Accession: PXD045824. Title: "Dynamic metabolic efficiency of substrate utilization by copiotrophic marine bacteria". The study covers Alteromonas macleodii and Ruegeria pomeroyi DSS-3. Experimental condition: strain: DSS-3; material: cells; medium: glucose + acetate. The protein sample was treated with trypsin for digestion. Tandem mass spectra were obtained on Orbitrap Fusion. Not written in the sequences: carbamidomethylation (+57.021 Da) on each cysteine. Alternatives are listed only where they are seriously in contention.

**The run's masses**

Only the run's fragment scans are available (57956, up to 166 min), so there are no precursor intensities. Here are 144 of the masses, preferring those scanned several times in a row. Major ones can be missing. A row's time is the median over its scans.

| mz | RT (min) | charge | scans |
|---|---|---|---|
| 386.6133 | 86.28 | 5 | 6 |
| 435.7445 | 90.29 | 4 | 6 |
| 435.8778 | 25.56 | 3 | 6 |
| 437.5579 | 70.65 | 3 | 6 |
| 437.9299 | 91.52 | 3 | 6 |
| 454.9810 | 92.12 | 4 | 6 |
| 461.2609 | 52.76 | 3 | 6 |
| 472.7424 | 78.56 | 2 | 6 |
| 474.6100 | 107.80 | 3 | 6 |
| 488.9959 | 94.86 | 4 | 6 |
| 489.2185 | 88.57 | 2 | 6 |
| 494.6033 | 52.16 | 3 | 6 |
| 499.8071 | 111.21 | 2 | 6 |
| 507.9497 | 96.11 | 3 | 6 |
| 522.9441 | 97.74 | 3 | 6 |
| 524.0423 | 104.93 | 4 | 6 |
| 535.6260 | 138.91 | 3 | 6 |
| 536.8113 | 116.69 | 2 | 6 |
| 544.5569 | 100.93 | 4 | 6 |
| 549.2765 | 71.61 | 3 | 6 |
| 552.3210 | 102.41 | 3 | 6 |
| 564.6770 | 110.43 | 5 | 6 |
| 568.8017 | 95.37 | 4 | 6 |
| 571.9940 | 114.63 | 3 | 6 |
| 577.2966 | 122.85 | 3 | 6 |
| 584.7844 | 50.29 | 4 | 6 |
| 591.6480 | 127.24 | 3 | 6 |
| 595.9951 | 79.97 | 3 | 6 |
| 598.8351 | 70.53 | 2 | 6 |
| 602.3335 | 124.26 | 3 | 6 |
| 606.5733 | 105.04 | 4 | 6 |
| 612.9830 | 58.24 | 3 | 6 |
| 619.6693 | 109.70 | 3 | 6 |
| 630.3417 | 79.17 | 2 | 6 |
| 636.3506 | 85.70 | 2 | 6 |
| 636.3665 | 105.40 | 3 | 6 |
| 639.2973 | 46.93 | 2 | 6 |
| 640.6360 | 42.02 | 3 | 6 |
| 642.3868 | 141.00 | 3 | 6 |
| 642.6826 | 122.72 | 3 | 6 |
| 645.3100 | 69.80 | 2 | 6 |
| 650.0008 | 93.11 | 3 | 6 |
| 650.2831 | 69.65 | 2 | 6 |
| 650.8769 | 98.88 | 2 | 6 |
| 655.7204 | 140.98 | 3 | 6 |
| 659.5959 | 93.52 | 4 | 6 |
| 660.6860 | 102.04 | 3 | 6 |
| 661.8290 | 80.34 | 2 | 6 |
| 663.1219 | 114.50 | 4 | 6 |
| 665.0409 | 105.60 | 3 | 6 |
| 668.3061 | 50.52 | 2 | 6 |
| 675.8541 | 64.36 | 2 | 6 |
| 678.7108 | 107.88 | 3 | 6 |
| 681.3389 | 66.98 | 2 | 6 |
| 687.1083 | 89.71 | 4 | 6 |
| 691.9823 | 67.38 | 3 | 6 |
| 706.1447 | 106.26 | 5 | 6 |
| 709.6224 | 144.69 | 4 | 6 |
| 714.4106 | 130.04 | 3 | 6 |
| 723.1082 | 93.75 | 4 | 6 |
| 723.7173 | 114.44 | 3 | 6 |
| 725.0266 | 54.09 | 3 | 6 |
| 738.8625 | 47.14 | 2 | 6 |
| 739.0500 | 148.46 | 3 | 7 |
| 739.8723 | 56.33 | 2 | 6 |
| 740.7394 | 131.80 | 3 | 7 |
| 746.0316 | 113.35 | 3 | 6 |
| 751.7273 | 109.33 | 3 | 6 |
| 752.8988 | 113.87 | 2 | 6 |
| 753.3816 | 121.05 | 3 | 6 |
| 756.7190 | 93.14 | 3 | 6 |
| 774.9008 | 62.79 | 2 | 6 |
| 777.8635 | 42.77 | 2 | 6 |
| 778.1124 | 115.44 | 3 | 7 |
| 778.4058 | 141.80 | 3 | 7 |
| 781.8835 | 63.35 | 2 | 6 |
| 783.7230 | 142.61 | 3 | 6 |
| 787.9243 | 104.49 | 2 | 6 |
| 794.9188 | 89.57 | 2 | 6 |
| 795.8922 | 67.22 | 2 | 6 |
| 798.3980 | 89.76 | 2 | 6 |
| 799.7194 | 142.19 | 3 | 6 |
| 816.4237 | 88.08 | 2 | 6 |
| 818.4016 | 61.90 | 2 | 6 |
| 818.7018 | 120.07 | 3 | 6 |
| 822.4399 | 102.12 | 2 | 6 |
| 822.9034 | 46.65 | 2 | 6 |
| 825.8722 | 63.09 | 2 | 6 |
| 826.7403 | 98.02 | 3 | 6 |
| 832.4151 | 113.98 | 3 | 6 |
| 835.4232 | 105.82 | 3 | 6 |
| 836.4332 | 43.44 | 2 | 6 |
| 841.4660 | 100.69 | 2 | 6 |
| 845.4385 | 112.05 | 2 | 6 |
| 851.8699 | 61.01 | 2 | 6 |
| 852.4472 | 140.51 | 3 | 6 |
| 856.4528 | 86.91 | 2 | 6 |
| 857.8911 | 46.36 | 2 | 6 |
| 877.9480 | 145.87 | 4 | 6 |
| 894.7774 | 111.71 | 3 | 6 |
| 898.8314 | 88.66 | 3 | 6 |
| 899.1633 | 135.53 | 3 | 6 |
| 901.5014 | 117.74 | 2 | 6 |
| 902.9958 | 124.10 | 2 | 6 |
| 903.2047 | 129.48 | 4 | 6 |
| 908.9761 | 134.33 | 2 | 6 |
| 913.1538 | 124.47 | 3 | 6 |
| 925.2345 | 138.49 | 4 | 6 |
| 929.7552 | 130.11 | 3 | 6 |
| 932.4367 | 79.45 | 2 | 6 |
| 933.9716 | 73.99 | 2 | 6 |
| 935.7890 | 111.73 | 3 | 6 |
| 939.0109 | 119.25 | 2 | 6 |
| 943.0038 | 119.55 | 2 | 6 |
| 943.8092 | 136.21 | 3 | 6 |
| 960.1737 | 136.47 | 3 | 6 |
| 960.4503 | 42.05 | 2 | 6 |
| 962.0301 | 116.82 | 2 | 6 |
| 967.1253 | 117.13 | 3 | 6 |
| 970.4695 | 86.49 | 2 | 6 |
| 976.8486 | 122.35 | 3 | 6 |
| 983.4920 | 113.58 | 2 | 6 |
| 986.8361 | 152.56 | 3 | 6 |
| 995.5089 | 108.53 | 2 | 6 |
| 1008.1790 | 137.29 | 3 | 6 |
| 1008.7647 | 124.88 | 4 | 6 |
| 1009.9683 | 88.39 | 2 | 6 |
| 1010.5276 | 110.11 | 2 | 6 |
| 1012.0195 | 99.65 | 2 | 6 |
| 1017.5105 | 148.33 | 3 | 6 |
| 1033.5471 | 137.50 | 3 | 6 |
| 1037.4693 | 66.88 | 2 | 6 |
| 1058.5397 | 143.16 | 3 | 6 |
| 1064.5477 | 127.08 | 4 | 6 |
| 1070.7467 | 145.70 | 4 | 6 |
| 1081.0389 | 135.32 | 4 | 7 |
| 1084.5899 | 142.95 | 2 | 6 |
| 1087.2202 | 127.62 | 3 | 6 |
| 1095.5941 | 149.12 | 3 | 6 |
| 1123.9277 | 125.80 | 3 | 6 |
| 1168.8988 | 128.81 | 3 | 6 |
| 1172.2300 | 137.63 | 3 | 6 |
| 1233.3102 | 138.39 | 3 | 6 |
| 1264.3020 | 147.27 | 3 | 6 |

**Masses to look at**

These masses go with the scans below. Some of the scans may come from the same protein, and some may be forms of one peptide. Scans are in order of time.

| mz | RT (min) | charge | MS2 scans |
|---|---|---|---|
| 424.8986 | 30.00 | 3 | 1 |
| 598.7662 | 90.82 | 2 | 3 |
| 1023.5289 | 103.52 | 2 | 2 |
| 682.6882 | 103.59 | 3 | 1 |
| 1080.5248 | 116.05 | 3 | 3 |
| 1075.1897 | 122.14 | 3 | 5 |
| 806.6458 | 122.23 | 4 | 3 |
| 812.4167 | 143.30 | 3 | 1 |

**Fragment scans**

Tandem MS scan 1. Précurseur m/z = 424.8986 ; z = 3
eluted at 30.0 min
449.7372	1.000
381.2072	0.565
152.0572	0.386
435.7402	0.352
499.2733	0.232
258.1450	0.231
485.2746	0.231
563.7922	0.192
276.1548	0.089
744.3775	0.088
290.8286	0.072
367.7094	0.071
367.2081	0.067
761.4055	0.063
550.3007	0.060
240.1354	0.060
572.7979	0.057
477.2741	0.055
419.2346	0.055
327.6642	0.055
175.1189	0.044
Likeliest peptide: RRAFTEHVEK
Confidence: 90%
Fragment matches: 276.1548 y2, 761.4055 b6, 381.2072 b6 2+, 449.7372 b7 2+, 499.2733 b8 2+, 563.7922 b9 2+, 258.1450 y2-H2O, 744.3775 b6-NH3

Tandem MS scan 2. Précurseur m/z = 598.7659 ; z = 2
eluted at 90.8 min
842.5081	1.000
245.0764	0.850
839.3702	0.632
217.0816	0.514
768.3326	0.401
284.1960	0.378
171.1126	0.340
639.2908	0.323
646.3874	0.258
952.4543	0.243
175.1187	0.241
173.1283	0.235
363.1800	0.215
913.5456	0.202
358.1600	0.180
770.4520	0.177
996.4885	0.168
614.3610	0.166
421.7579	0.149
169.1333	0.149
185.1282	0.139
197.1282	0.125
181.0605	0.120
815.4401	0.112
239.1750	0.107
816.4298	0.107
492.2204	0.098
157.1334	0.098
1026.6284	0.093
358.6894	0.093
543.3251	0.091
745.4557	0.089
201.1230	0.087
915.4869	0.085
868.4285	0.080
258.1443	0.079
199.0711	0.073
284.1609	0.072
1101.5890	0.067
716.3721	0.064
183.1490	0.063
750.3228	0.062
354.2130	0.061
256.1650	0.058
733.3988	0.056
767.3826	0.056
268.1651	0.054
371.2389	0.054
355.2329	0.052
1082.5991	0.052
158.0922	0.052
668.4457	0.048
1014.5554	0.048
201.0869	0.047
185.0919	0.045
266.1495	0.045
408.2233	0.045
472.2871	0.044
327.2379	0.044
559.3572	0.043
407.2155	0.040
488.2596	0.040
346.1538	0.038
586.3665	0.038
Likeliest peptide: DELAEFEGMR
Confidence: 99%
Fragment matches: 175.1187 y1, 363.1800 y3, 492.2204 y4, 639.2908 y5, 768.3326 y6, 839.3702 y7, 952.4543 y8, 245.0764 b2, 358.1600 b3, 158.0922 y1-NH3, 346.1538 y3-NH3, 750.3228 y6-H2O, 217.0816 a2
Likely interfering peptide: VALAPVSAVLTR, 2+, precursor 598.87. Ions: 171.1126 b2, 284.1960 b3, 355.2329 b4, 559.3572 y5, 646.3874 y6, 745.4557 y7, 842.5081 y8, 913.5456 y9, 1026.6284 y10

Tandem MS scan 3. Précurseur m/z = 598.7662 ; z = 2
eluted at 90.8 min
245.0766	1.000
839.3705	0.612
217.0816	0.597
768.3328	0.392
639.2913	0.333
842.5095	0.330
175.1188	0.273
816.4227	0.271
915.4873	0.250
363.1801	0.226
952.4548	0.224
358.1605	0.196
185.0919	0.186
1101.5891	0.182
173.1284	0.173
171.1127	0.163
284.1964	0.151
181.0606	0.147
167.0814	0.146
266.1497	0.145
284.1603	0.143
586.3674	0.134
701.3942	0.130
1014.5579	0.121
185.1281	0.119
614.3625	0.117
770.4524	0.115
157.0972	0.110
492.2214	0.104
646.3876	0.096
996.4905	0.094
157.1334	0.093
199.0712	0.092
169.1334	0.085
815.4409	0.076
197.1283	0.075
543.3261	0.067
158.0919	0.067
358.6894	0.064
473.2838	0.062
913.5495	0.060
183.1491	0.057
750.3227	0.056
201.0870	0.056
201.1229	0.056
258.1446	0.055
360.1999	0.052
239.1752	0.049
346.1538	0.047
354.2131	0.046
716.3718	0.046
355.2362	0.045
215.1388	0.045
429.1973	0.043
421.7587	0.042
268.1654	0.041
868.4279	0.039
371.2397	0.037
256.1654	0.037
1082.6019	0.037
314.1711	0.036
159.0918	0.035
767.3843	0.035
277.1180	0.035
The same precursor as scan 2 and at about the same time. The peaks in common include that scan's b3, y1, y3, y4, y5, y6, y7 and y8.
Likeliest peptide: DELAEFEGMR
Confidence: 99%
Fragment matches: 175.1188 y1, 363.1801 y3, 492.2214 y4, 639.2913 y5, 768.3328 y6, 839.3705 y7, 952.4548 y8, 245.0766 b2, 358.1605 b3, 429.1973 b4, 158.0919 y1-NH3, 346.1538 y3-NH3, 750.3227 y6-H2O, 217.0816 a2, 157.1334 int(LA-CO), 185.1281 int(LA), 201.0870 int(AE), 277.1180 int(EF), 314.1711 int(ELA)
Likely interfering peptide: VALAPVSAVLTR, 2+, precursor 598.87. Ions: 171.1127 b2, 284.1964 b3, 355.2362 b4, 646.3876 y6, 842.5095 y8, 913.5495 y9

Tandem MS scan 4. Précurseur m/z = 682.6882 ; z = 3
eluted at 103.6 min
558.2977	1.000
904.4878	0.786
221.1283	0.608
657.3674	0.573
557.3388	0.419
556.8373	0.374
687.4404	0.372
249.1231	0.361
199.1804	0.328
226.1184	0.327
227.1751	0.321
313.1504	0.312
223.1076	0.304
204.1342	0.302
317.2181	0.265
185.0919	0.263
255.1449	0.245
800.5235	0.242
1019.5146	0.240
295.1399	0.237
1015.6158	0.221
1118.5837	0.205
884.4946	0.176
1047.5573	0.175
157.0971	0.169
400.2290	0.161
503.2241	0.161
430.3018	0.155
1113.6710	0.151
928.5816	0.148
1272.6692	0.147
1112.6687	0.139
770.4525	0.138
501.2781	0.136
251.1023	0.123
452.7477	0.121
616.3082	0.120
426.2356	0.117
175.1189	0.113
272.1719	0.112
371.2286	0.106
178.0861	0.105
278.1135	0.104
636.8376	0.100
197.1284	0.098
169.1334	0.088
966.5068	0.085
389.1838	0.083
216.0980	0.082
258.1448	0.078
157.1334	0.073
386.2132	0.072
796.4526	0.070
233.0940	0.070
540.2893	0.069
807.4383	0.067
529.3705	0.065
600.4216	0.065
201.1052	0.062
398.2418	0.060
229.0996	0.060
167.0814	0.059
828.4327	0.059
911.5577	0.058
Likeliest peptide: LLMTSPMPQYNLVGTGAPR
Confidence: 99%
Fragment matches: 175.1189 y1, 272.1719 y2, 400.2290 y4, 501.2781 y5, 558.2977 y6, 657.3674 y7, 770.4525 y8, 884.4946 y9, 1047.5573 y10, 1272.6692 y12, 636.8376 y12 2+, 227.1751 b2, 255.1449 y2-NH3, 540.2893 y6-H2O, 199.1804 a2, 216.0980 int(GTG), 226.1184 int(GAP), 258.1448 int(VGT), 371.2286 int(LVGT), 389.1838 int(PQY), 503.2241 int(PQYN), 616.3082 int(PQYNL)
Likely interfering peptide: YSPSQISAVILGK, 2+, precursor 681.88. Ions: 204.1342 y2, 251.1023 b2, 317.2181 y3, 430.3018 y4, 529.3705 y5, 687.4404 y7, 800.5235 y8, 928.5816 y9, 1015.6158 y10, 1112.6687 y11

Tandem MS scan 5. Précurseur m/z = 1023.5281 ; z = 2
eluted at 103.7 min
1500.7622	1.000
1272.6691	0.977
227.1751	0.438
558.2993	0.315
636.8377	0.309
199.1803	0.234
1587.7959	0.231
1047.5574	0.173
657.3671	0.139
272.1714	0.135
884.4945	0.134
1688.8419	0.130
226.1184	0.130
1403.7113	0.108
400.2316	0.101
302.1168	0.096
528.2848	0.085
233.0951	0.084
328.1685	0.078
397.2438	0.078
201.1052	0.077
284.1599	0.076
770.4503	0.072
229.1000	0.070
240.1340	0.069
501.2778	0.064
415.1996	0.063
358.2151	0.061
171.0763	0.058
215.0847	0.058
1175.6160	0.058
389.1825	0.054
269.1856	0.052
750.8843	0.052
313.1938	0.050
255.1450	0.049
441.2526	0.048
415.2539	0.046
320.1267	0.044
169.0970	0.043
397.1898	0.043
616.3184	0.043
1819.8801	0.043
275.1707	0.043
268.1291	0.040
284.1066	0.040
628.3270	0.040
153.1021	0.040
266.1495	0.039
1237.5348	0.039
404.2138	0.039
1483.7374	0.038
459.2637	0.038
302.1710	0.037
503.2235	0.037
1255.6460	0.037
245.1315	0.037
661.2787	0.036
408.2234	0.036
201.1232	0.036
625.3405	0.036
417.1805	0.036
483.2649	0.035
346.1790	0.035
The same neutral mass as scan 4, in a different charge state and at about the same time. The peaks in common include that scan's y5, y6, y7, y8, y9, y10, y12 and y12 2+.
Likeliest peptide: LLMTSPMPQYNLVGTGAPR
Confidence: 99%
Fragment matches: 272.1714 y2, 400.2316 y4, 501.2778 y5, 558.2993 y6, 657.3671 y7, 770.4503 y8, 884.4945 y9, 1047.5574 y10, 1175.6160 y11, 1272.6691 y12, 636.8377 y12 2+, 1403.7113 y13, 1500.7622 y14, 750.8843 y14 2+, 1587.7959 y15, 1688.8419 y16, 1819.8801 y17, 227.1751 b2, 358.2151 b3, 459.2637 b4, 255.1450 y2-NH3, 483.2649 y5-H2O, 1255.6460 y12-NH3, 628.3270 y12-NH3 2+, 1483.7374 y14-NH3, 441.2526 b4-H2O, 528.2848 b5-H2O, 625.3405 b6-H2O, 199.1803 a2, 169.0970 int(AP), 201.1052 int(PM-CO), 215.0847 int(MT-H2O), 226.1184 int(PQ), 229.1000 int(PM), 233.0951 int(MT), 245.1315 int(LM), 302.1168 int(MTS-H2O), 320.1267 int(MTS), 328.1685 int(LMT-H2O), 346.1790 int(LMT), 389.1825 int(PQY), 417.1805 int(MTSP), 503.2235 int(PQYN)
Likely interfering peptide: VTCNWVPAPAAVNSDTFTCDTQDIEGAK, 3+, precursor 1023.13. Ions: 201.1232 b2, 275.1707 y3, 404.2138 y4, 661.2787 b5, 1237.5348 y11

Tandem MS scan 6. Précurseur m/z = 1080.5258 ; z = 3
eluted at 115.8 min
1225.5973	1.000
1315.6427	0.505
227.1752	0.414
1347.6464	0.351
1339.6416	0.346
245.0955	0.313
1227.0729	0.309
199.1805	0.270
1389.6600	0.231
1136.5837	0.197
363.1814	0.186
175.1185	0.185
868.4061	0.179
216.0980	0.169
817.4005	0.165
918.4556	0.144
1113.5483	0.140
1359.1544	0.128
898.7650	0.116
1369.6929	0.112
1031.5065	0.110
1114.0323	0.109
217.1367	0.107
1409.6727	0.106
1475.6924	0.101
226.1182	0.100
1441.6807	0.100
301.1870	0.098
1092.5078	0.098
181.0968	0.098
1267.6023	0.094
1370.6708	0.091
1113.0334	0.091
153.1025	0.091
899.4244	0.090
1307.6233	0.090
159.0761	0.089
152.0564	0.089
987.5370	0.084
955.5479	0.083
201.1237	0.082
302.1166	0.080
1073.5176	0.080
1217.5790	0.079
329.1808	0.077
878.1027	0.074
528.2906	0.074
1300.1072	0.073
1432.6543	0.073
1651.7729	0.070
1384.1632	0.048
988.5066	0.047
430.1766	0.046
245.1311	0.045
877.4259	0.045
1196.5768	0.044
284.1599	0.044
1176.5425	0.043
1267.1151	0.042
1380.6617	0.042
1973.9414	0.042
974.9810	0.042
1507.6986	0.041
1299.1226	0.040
Likeliest peptide: LLMTSPM(+15.99)PQYNLVGTGAPRDELAEFEGMR
Confidence: 90%
Fragment matches: 175.1185 y1, 363.1814 y3, 868.4061 y16 2+, 1031.5065 y19 2+, 1113.0334 y20 2+, 1225.5973 y22 2+, 1299.1226 y23 2+, 1347.6464 y24 2+, 1441.6807 y26 2+, 227.1752 b2, 1432.6543 y12-NH3, 1267.1151 y23-CH4SO 2+, 1315.6427 y24-CH4SO 2+, 1409.6727 y26-CH4SO 2+, 528.2906 b5-H2O, 199.1805 a2, 216.0980 int(GTG), 226.1182 int(GAP)

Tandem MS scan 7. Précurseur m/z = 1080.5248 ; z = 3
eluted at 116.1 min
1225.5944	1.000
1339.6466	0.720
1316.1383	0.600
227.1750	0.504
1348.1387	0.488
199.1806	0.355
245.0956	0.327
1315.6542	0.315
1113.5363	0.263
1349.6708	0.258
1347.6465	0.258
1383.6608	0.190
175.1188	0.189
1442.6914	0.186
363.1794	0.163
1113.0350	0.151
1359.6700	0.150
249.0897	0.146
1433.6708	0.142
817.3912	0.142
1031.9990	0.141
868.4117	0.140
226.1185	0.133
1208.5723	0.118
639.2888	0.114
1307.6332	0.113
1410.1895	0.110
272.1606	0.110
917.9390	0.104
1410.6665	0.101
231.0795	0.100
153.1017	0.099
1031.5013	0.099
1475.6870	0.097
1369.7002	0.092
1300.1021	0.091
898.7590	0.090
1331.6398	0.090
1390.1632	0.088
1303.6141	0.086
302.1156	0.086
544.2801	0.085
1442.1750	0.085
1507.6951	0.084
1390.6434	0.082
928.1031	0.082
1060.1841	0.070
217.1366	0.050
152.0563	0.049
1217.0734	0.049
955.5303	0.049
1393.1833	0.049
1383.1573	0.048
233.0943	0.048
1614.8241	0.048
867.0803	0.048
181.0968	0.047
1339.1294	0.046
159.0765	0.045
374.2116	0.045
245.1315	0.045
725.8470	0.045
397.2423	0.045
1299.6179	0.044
The same precursor as scan 6 and at about the same time. A modification may sit on another residue here, which would move the fragments between the two sites. Shared peaks include that scan's b2, y1, y3, y16 2+, y19 2+, y20 2+ and y22 2+.
Likeliest peptide: LLM(+15.99)TSPMPQYNLVGTGAPRDELAEFEGMR
Confidence: 90%
Fragment matches: 175.1188 y1, 363.1794 y3, 639.2888 y5, 868.4117 y16 2+, 917.9390 y17 2+, 1031.5013 y19 2+, 1113.0350 y20 2+, 1225.5944 y22 2+, 1339.6466 y24 2+, 1383.1573 y25 2+, 1433.6708 y26 2+, 227.1750 b2, 374.2116 b3, 1217.0734 y22-NH3 2+, 544.2801 b5-H2O, 199.1806 a2, 226.1185 int(GAP), 1031.9990 y19 2+ isotope, 1113.5363 y20 2+ isotope

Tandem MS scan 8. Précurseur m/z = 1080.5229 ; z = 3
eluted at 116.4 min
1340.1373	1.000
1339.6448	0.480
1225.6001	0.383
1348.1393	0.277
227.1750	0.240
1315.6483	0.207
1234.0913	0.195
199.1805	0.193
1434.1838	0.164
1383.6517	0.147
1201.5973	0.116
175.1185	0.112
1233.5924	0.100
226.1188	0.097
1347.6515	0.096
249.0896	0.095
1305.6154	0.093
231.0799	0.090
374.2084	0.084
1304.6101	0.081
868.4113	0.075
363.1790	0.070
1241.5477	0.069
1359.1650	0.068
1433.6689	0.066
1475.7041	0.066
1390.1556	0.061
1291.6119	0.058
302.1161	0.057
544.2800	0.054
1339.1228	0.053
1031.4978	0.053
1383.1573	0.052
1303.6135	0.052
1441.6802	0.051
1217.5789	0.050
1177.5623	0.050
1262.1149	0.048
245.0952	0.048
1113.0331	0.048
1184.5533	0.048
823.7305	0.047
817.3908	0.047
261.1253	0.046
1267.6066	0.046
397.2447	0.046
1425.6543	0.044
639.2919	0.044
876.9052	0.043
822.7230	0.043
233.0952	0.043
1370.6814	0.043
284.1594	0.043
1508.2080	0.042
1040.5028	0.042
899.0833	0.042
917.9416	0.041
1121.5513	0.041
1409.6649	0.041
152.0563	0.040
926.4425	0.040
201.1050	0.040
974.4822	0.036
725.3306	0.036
Same precursor as scan 7 and at about the same time. Recurring here: scan 7's y16 2+, y17 2+, y19 2+, y20 2+, y22 2+, y24 2+, y25 2+ and y26 2+.
Likeliest peptide: LLM(+15.99)TSPMPQYNLVGTGAPRDELAEFEGMR
Confidence: 99%
Fragment matches: 175.1185 y1, 363.1790 y3, 639.2919 y5, 725.3306 y12 2+, 868.4113 y16 2+, 917.9416 y17 2+, 974.4822 y18 2+, 1031.4978 y19 2+, 1113.0331 y20 2+, 1225.6001 y22 2+, 1339.6448 y24 2+, 1383.1573 y25 2+, 1433.6689 y26 2+, 227.1750 b2, 374.2084 b3, 544.2800 b5-H2O, 199.1805 a2, 226.1188 int(GAP), 1340.1373 y24 2+ isotope, 1383.6517 y25 2+ isotope

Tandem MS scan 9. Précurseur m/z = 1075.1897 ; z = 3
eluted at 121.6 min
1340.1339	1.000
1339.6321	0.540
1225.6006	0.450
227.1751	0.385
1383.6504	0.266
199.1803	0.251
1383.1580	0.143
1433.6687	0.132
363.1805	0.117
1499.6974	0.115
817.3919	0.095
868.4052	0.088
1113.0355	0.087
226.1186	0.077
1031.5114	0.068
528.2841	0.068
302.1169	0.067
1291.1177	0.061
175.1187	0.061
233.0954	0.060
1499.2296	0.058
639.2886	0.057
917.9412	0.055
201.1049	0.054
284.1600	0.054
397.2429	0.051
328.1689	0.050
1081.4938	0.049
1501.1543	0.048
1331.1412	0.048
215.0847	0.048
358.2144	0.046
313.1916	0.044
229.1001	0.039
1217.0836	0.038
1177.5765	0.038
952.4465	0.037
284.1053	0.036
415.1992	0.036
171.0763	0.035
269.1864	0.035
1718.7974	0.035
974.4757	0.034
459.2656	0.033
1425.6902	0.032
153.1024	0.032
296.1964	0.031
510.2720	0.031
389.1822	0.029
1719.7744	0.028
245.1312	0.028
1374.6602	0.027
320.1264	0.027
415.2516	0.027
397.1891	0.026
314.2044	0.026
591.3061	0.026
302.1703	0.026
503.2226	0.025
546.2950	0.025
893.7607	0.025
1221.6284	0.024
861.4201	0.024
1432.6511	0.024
Compared with scan 8, the neutral mass is about 16.00 Da lighter. The peaks in common include that scan's y17 2+, y18 2+, y19 2+, y20 2+, y22 2+, y24 2+, y25 2+ and y26 2+. Moved by the same mass: scan 8's b3 to 358.2144.
Likeliest peptide: LLMTSPMPQYNLVGTGAPRDELAEFEGMR
Confidence: 99%
Fragment matches: 175.1187 y1, 363.1805 y3, 639.2886 y5, 952.4465 y8, 1081.4938 y9, 868.4052 y16 2+, 917.9412 y17 2+, 974.4757 y18 2+, 1031.5114 y19 2+, 1113.0355 y20 2+, 1225.6006 y22 2+, 1291.1177 y23 2+, 1339.6321 y24 2+, 1383.1580 y25 2+, 1433.6687 y26 2+, 227.1751 b2, 358.2144 b3, 459.2656 b4, 546.2950 b5, 1432.6511 y12-NH3, 1718.7974 y16-NH3, 1217.0836 y22-NH3 2+, 1331.1412 y24-NH3 2+, 1374.6602 y25-NH3 2+, 528.2841 b5-H2O, 199.1803 a2, 201.1049 int(PM-CO), 215.0847 int(MT-H2O), 226.1186 int(PQ), 229.1001 int(PM), 233.0954 int(MT), 245.1312 int(LM), 302.1169 int(MTS-H2O), 320.1264 int(MTS), 389.1822 int(PQY), 503.2226 int(PQYN), 1340.1339 y24 2+ isotope, 1383.6504 y25 2+ isotope

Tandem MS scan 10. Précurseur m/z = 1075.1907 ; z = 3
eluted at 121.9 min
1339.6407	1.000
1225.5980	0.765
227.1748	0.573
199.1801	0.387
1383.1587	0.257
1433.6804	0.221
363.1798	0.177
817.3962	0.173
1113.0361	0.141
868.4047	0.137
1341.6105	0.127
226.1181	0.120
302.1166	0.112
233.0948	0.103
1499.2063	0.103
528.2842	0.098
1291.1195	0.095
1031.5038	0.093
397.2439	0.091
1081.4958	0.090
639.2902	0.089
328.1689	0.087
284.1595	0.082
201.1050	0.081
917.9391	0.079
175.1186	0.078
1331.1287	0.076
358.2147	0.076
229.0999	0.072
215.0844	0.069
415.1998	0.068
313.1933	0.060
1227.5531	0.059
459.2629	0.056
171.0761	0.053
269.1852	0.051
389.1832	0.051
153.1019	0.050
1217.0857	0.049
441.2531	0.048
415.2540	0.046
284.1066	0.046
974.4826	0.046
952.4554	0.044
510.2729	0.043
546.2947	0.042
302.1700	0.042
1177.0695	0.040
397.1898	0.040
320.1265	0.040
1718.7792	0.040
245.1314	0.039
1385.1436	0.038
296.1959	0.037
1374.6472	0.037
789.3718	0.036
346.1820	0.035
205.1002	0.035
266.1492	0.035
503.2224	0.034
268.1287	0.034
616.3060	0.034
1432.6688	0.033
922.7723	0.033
The same precursor as scan 9 and at about the same time. Shared peaks include scan 9's y18 2+, y19 2+, y20 2+, y22 2+, y23 2+, y24 2+, y25 2+ and y26 2+.
Likeliest peptide: LLMTSPMPQYNLVGTGAPRDELAEFEGMR
Confidence: 99%
Fragment matches: 175.1186 y1, 363.1798 y3, 639.2902 y5, 952.4554 y8, 1081.4958 y9, 789.3718 y14 2+, 868.4047 y16 2+, 917.9391 y17 2+, 974.4826 y18 2+, 1031.5038 y19 2+, 1113.0361 y20 2+, 1177.0695 y21 2+, 1225.5980 y22 2+, 1291.1195 y23 2+, 1339.6407 y24 2+, 1383.1587 y25 2+, 1433.6804 y26 2+, 1499.2063 y27 2+, 227.1748 b2, 358.2147 b3, 459.2629 b4, 546.2947 b5, 1718.7792 y16-NH3, 1217.0857 y22-NH3 2+, 1331.1287 y24-NH3 2+, 1374.6472 y25-NH3 2+, 441.2531 b4-H2O, 528.2842 b5-H2O, 199.1801 a2, 201.1050 int(PM-CO), 205.1002 int(MT-CO), 215.0844 int(MT-H2O), 226.1181 int(PQ), 229.0999 int(PM), 233.0948 int(MT), 245.1314 int(LM), 302.1166 int(MTS-H2O), 320.1265 int(MTS), 328.1689 int(LMT-H2O), 346.1820 int(LMT), 389.1832 int(PQY), 503.2224 int(PQYN), 616.3060 int(PQYNL)

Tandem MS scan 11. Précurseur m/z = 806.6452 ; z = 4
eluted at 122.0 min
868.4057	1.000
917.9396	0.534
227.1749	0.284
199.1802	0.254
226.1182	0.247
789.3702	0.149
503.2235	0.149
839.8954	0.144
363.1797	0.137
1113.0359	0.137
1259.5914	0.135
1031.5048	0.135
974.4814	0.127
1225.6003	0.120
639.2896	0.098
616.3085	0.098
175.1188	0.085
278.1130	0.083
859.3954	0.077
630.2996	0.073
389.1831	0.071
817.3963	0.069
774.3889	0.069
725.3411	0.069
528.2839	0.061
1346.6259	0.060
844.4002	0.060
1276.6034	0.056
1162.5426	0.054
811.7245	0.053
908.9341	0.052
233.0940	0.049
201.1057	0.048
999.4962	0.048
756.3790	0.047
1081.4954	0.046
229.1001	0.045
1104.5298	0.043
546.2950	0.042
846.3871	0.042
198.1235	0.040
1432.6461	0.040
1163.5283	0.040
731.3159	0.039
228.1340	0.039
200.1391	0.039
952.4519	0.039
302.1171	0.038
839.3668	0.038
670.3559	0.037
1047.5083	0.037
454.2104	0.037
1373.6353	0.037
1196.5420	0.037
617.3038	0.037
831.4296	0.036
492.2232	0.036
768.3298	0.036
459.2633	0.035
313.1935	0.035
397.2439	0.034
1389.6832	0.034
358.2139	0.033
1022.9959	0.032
The same neutral mass as scan 10, in a different charge state and at about the same time. Recurring here: that scan's y9, y14 2+, y16 2+, y17 2+, y18 2+, y19 2+, y20 2+ and y22 2+.
Likeliest peptide: LLMTSPMPQYNLVGTGAPRDELAEFEGMR
Confidence: 99%
Fragment matches: 175.1188 y1, 363.1797 y3, 492.2232 y4, 639.2896 y5, 768.3298 y6, 839.3668 y7, 952.4519 y8, 1081.4954 y9, 725.3411 y12 2+, 789.3702 y14 2+, 839.8954 y15 2+, 868.4057 y16 2+, 917.9396 y17 2+, 974.4814 y18 2+, 1031.5048 y19 2+, 1113.0359 y20 2+, 1225.6003 y22 2+, 817.3963 y22 3+, 227.1749 b2, 358.2139 b3, 459.2633 b4, 546.2950 b5, 774.3889 b7, 999.4962 b9, 1276.6034 b11, 1389.6832 b12, 1432.6461 y12-NH3, 859.3954 y16-H2O 2+, 908.9341 y17-H2O 2+, 1022.9959 y19-NH3 2+, 1104.5298 y20-NH3 2+, 528.2839 b5-H2O, 756.3790 b7-H2O, 199.1802 a2, 198.1235 int(PQ-CO), 200.1391 int(NL-CO), 201.1057 int(PM-CO), 226.1182 int(PQ), 228.1340 int(NL), 229.1001 int(PM), 233.0940 int(MT), 278.1130 int(YN), 389.1831 int(PQY), 454.2104 int(PMPQ), 503.2235 int(PQYN), 616.3085 int(PQYNL), 731.3159 int(PMPQYN)

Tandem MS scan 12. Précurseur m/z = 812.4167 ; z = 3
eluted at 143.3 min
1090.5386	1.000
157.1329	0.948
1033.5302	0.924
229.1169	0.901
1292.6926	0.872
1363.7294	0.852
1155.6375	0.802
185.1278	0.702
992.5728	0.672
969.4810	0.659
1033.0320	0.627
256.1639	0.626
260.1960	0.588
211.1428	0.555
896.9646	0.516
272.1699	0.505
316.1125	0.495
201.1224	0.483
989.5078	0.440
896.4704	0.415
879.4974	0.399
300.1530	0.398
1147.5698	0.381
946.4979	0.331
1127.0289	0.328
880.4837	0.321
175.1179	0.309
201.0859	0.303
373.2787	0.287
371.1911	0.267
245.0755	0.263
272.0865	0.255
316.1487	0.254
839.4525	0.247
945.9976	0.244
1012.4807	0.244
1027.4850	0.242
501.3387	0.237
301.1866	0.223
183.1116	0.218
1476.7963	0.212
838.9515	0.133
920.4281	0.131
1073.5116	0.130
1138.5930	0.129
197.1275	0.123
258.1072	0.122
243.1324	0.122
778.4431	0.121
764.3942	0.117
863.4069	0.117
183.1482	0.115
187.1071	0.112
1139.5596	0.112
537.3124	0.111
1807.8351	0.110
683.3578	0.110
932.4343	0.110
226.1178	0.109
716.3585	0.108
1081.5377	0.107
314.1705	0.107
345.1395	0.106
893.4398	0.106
Likeliest peptide: AALDSSVDEAIAHYLTNYGALLK
Confidence: 99%
Fragment matches: 260.1960 y2, 373.2787 y3, 501.3387 y5, 778.4431 y7, 879.4974 y8, 992.5728 y9, 1155.6375 y10, 1292.6926 y11, 1363.7294 y12, 838.9515 y15 2+, 896.4704 y16 2+, 945.9976 y17 2+, 989.5078 y18 2+, 1033.0320 y19 2+, 1090.5386 y20 2+, 256.1639 b3, 371.1911 b4, 1081.5377 y20-H2O 2+, 157.1329 int(AL-CO), 185.1278 int(AL), 187.1071 int(SV), 201.0859 int(EA), 201.1224 int(LD-CO), 229.1169 int(LD), 245.0755 int(DE), 300.1530 int(ALD), 314.1705 int(EAI), 316.1125 int(DEA), 316.1487 int(LDS), 839.4525 y15 2+ isotope, 896.9646 y16 2+ isotope, 946.4979 y17 2+ isotope, 1033.5302 y19 2+ isotope

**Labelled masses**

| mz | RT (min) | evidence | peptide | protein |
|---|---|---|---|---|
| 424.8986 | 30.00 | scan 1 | RRAFTEHVEK | TRAP dicarboxylate transporter, DctP subunit, putative (Q5LSF4) |
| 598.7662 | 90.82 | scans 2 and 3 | DELAEFEGMR | TRAP dicarboxylate transporter, DctP subunit, putative (Q5LSF4) |
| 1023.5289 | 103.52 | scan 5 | LLMTSPMPQYNLVGTGAPR | TRAP dicarboxylate transporter, DctP subunit, putative (Q5LSF4) |
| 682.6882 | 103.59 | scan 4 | LLMTSPMPQYNLVGTGAPR | TRAP dicarboxylate transporter, DctP subunit, putative (Q5LSF4) |
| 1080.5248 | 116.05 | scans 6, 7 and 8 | LLM(+15.99)TSPMPQYNLVGTGAPRDELAEFEGMR | TRAP dicarboxylate transporter, DctP subunit, putative (Q5LSF4) |
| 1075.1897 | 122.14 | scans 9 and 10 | LLMTSPMPQYNLVGTGAPRDELAEFEGMR | TRAP dicarboxylate transporter, DctP subunit, putative (Q5LSF4) |
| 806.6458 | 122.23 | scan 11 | LLMTSPMPQYNLVGTGAPRDELAEFEGMR | TRAP dicarboxylate transporter, DctP subunit, putative (Q5LSF4) |
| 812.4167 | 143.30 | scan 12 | AALDSSVDEAIAHYLTNYGALLK | TRAP dicarboxylate transporter, DctP subunit, putative (Q5LSF4) |

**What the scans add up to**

- Scans 1, 2, 3, 4, 5, 6, 7, 8, 9, 10, 11 and 12: 5 peptides of TRAP dicarboxylate transporter, DctP subunit, putative (SPO1814, Q5LSF4). These scans cover residues 35-44, 138-166 and 252-274 of its 338 residues.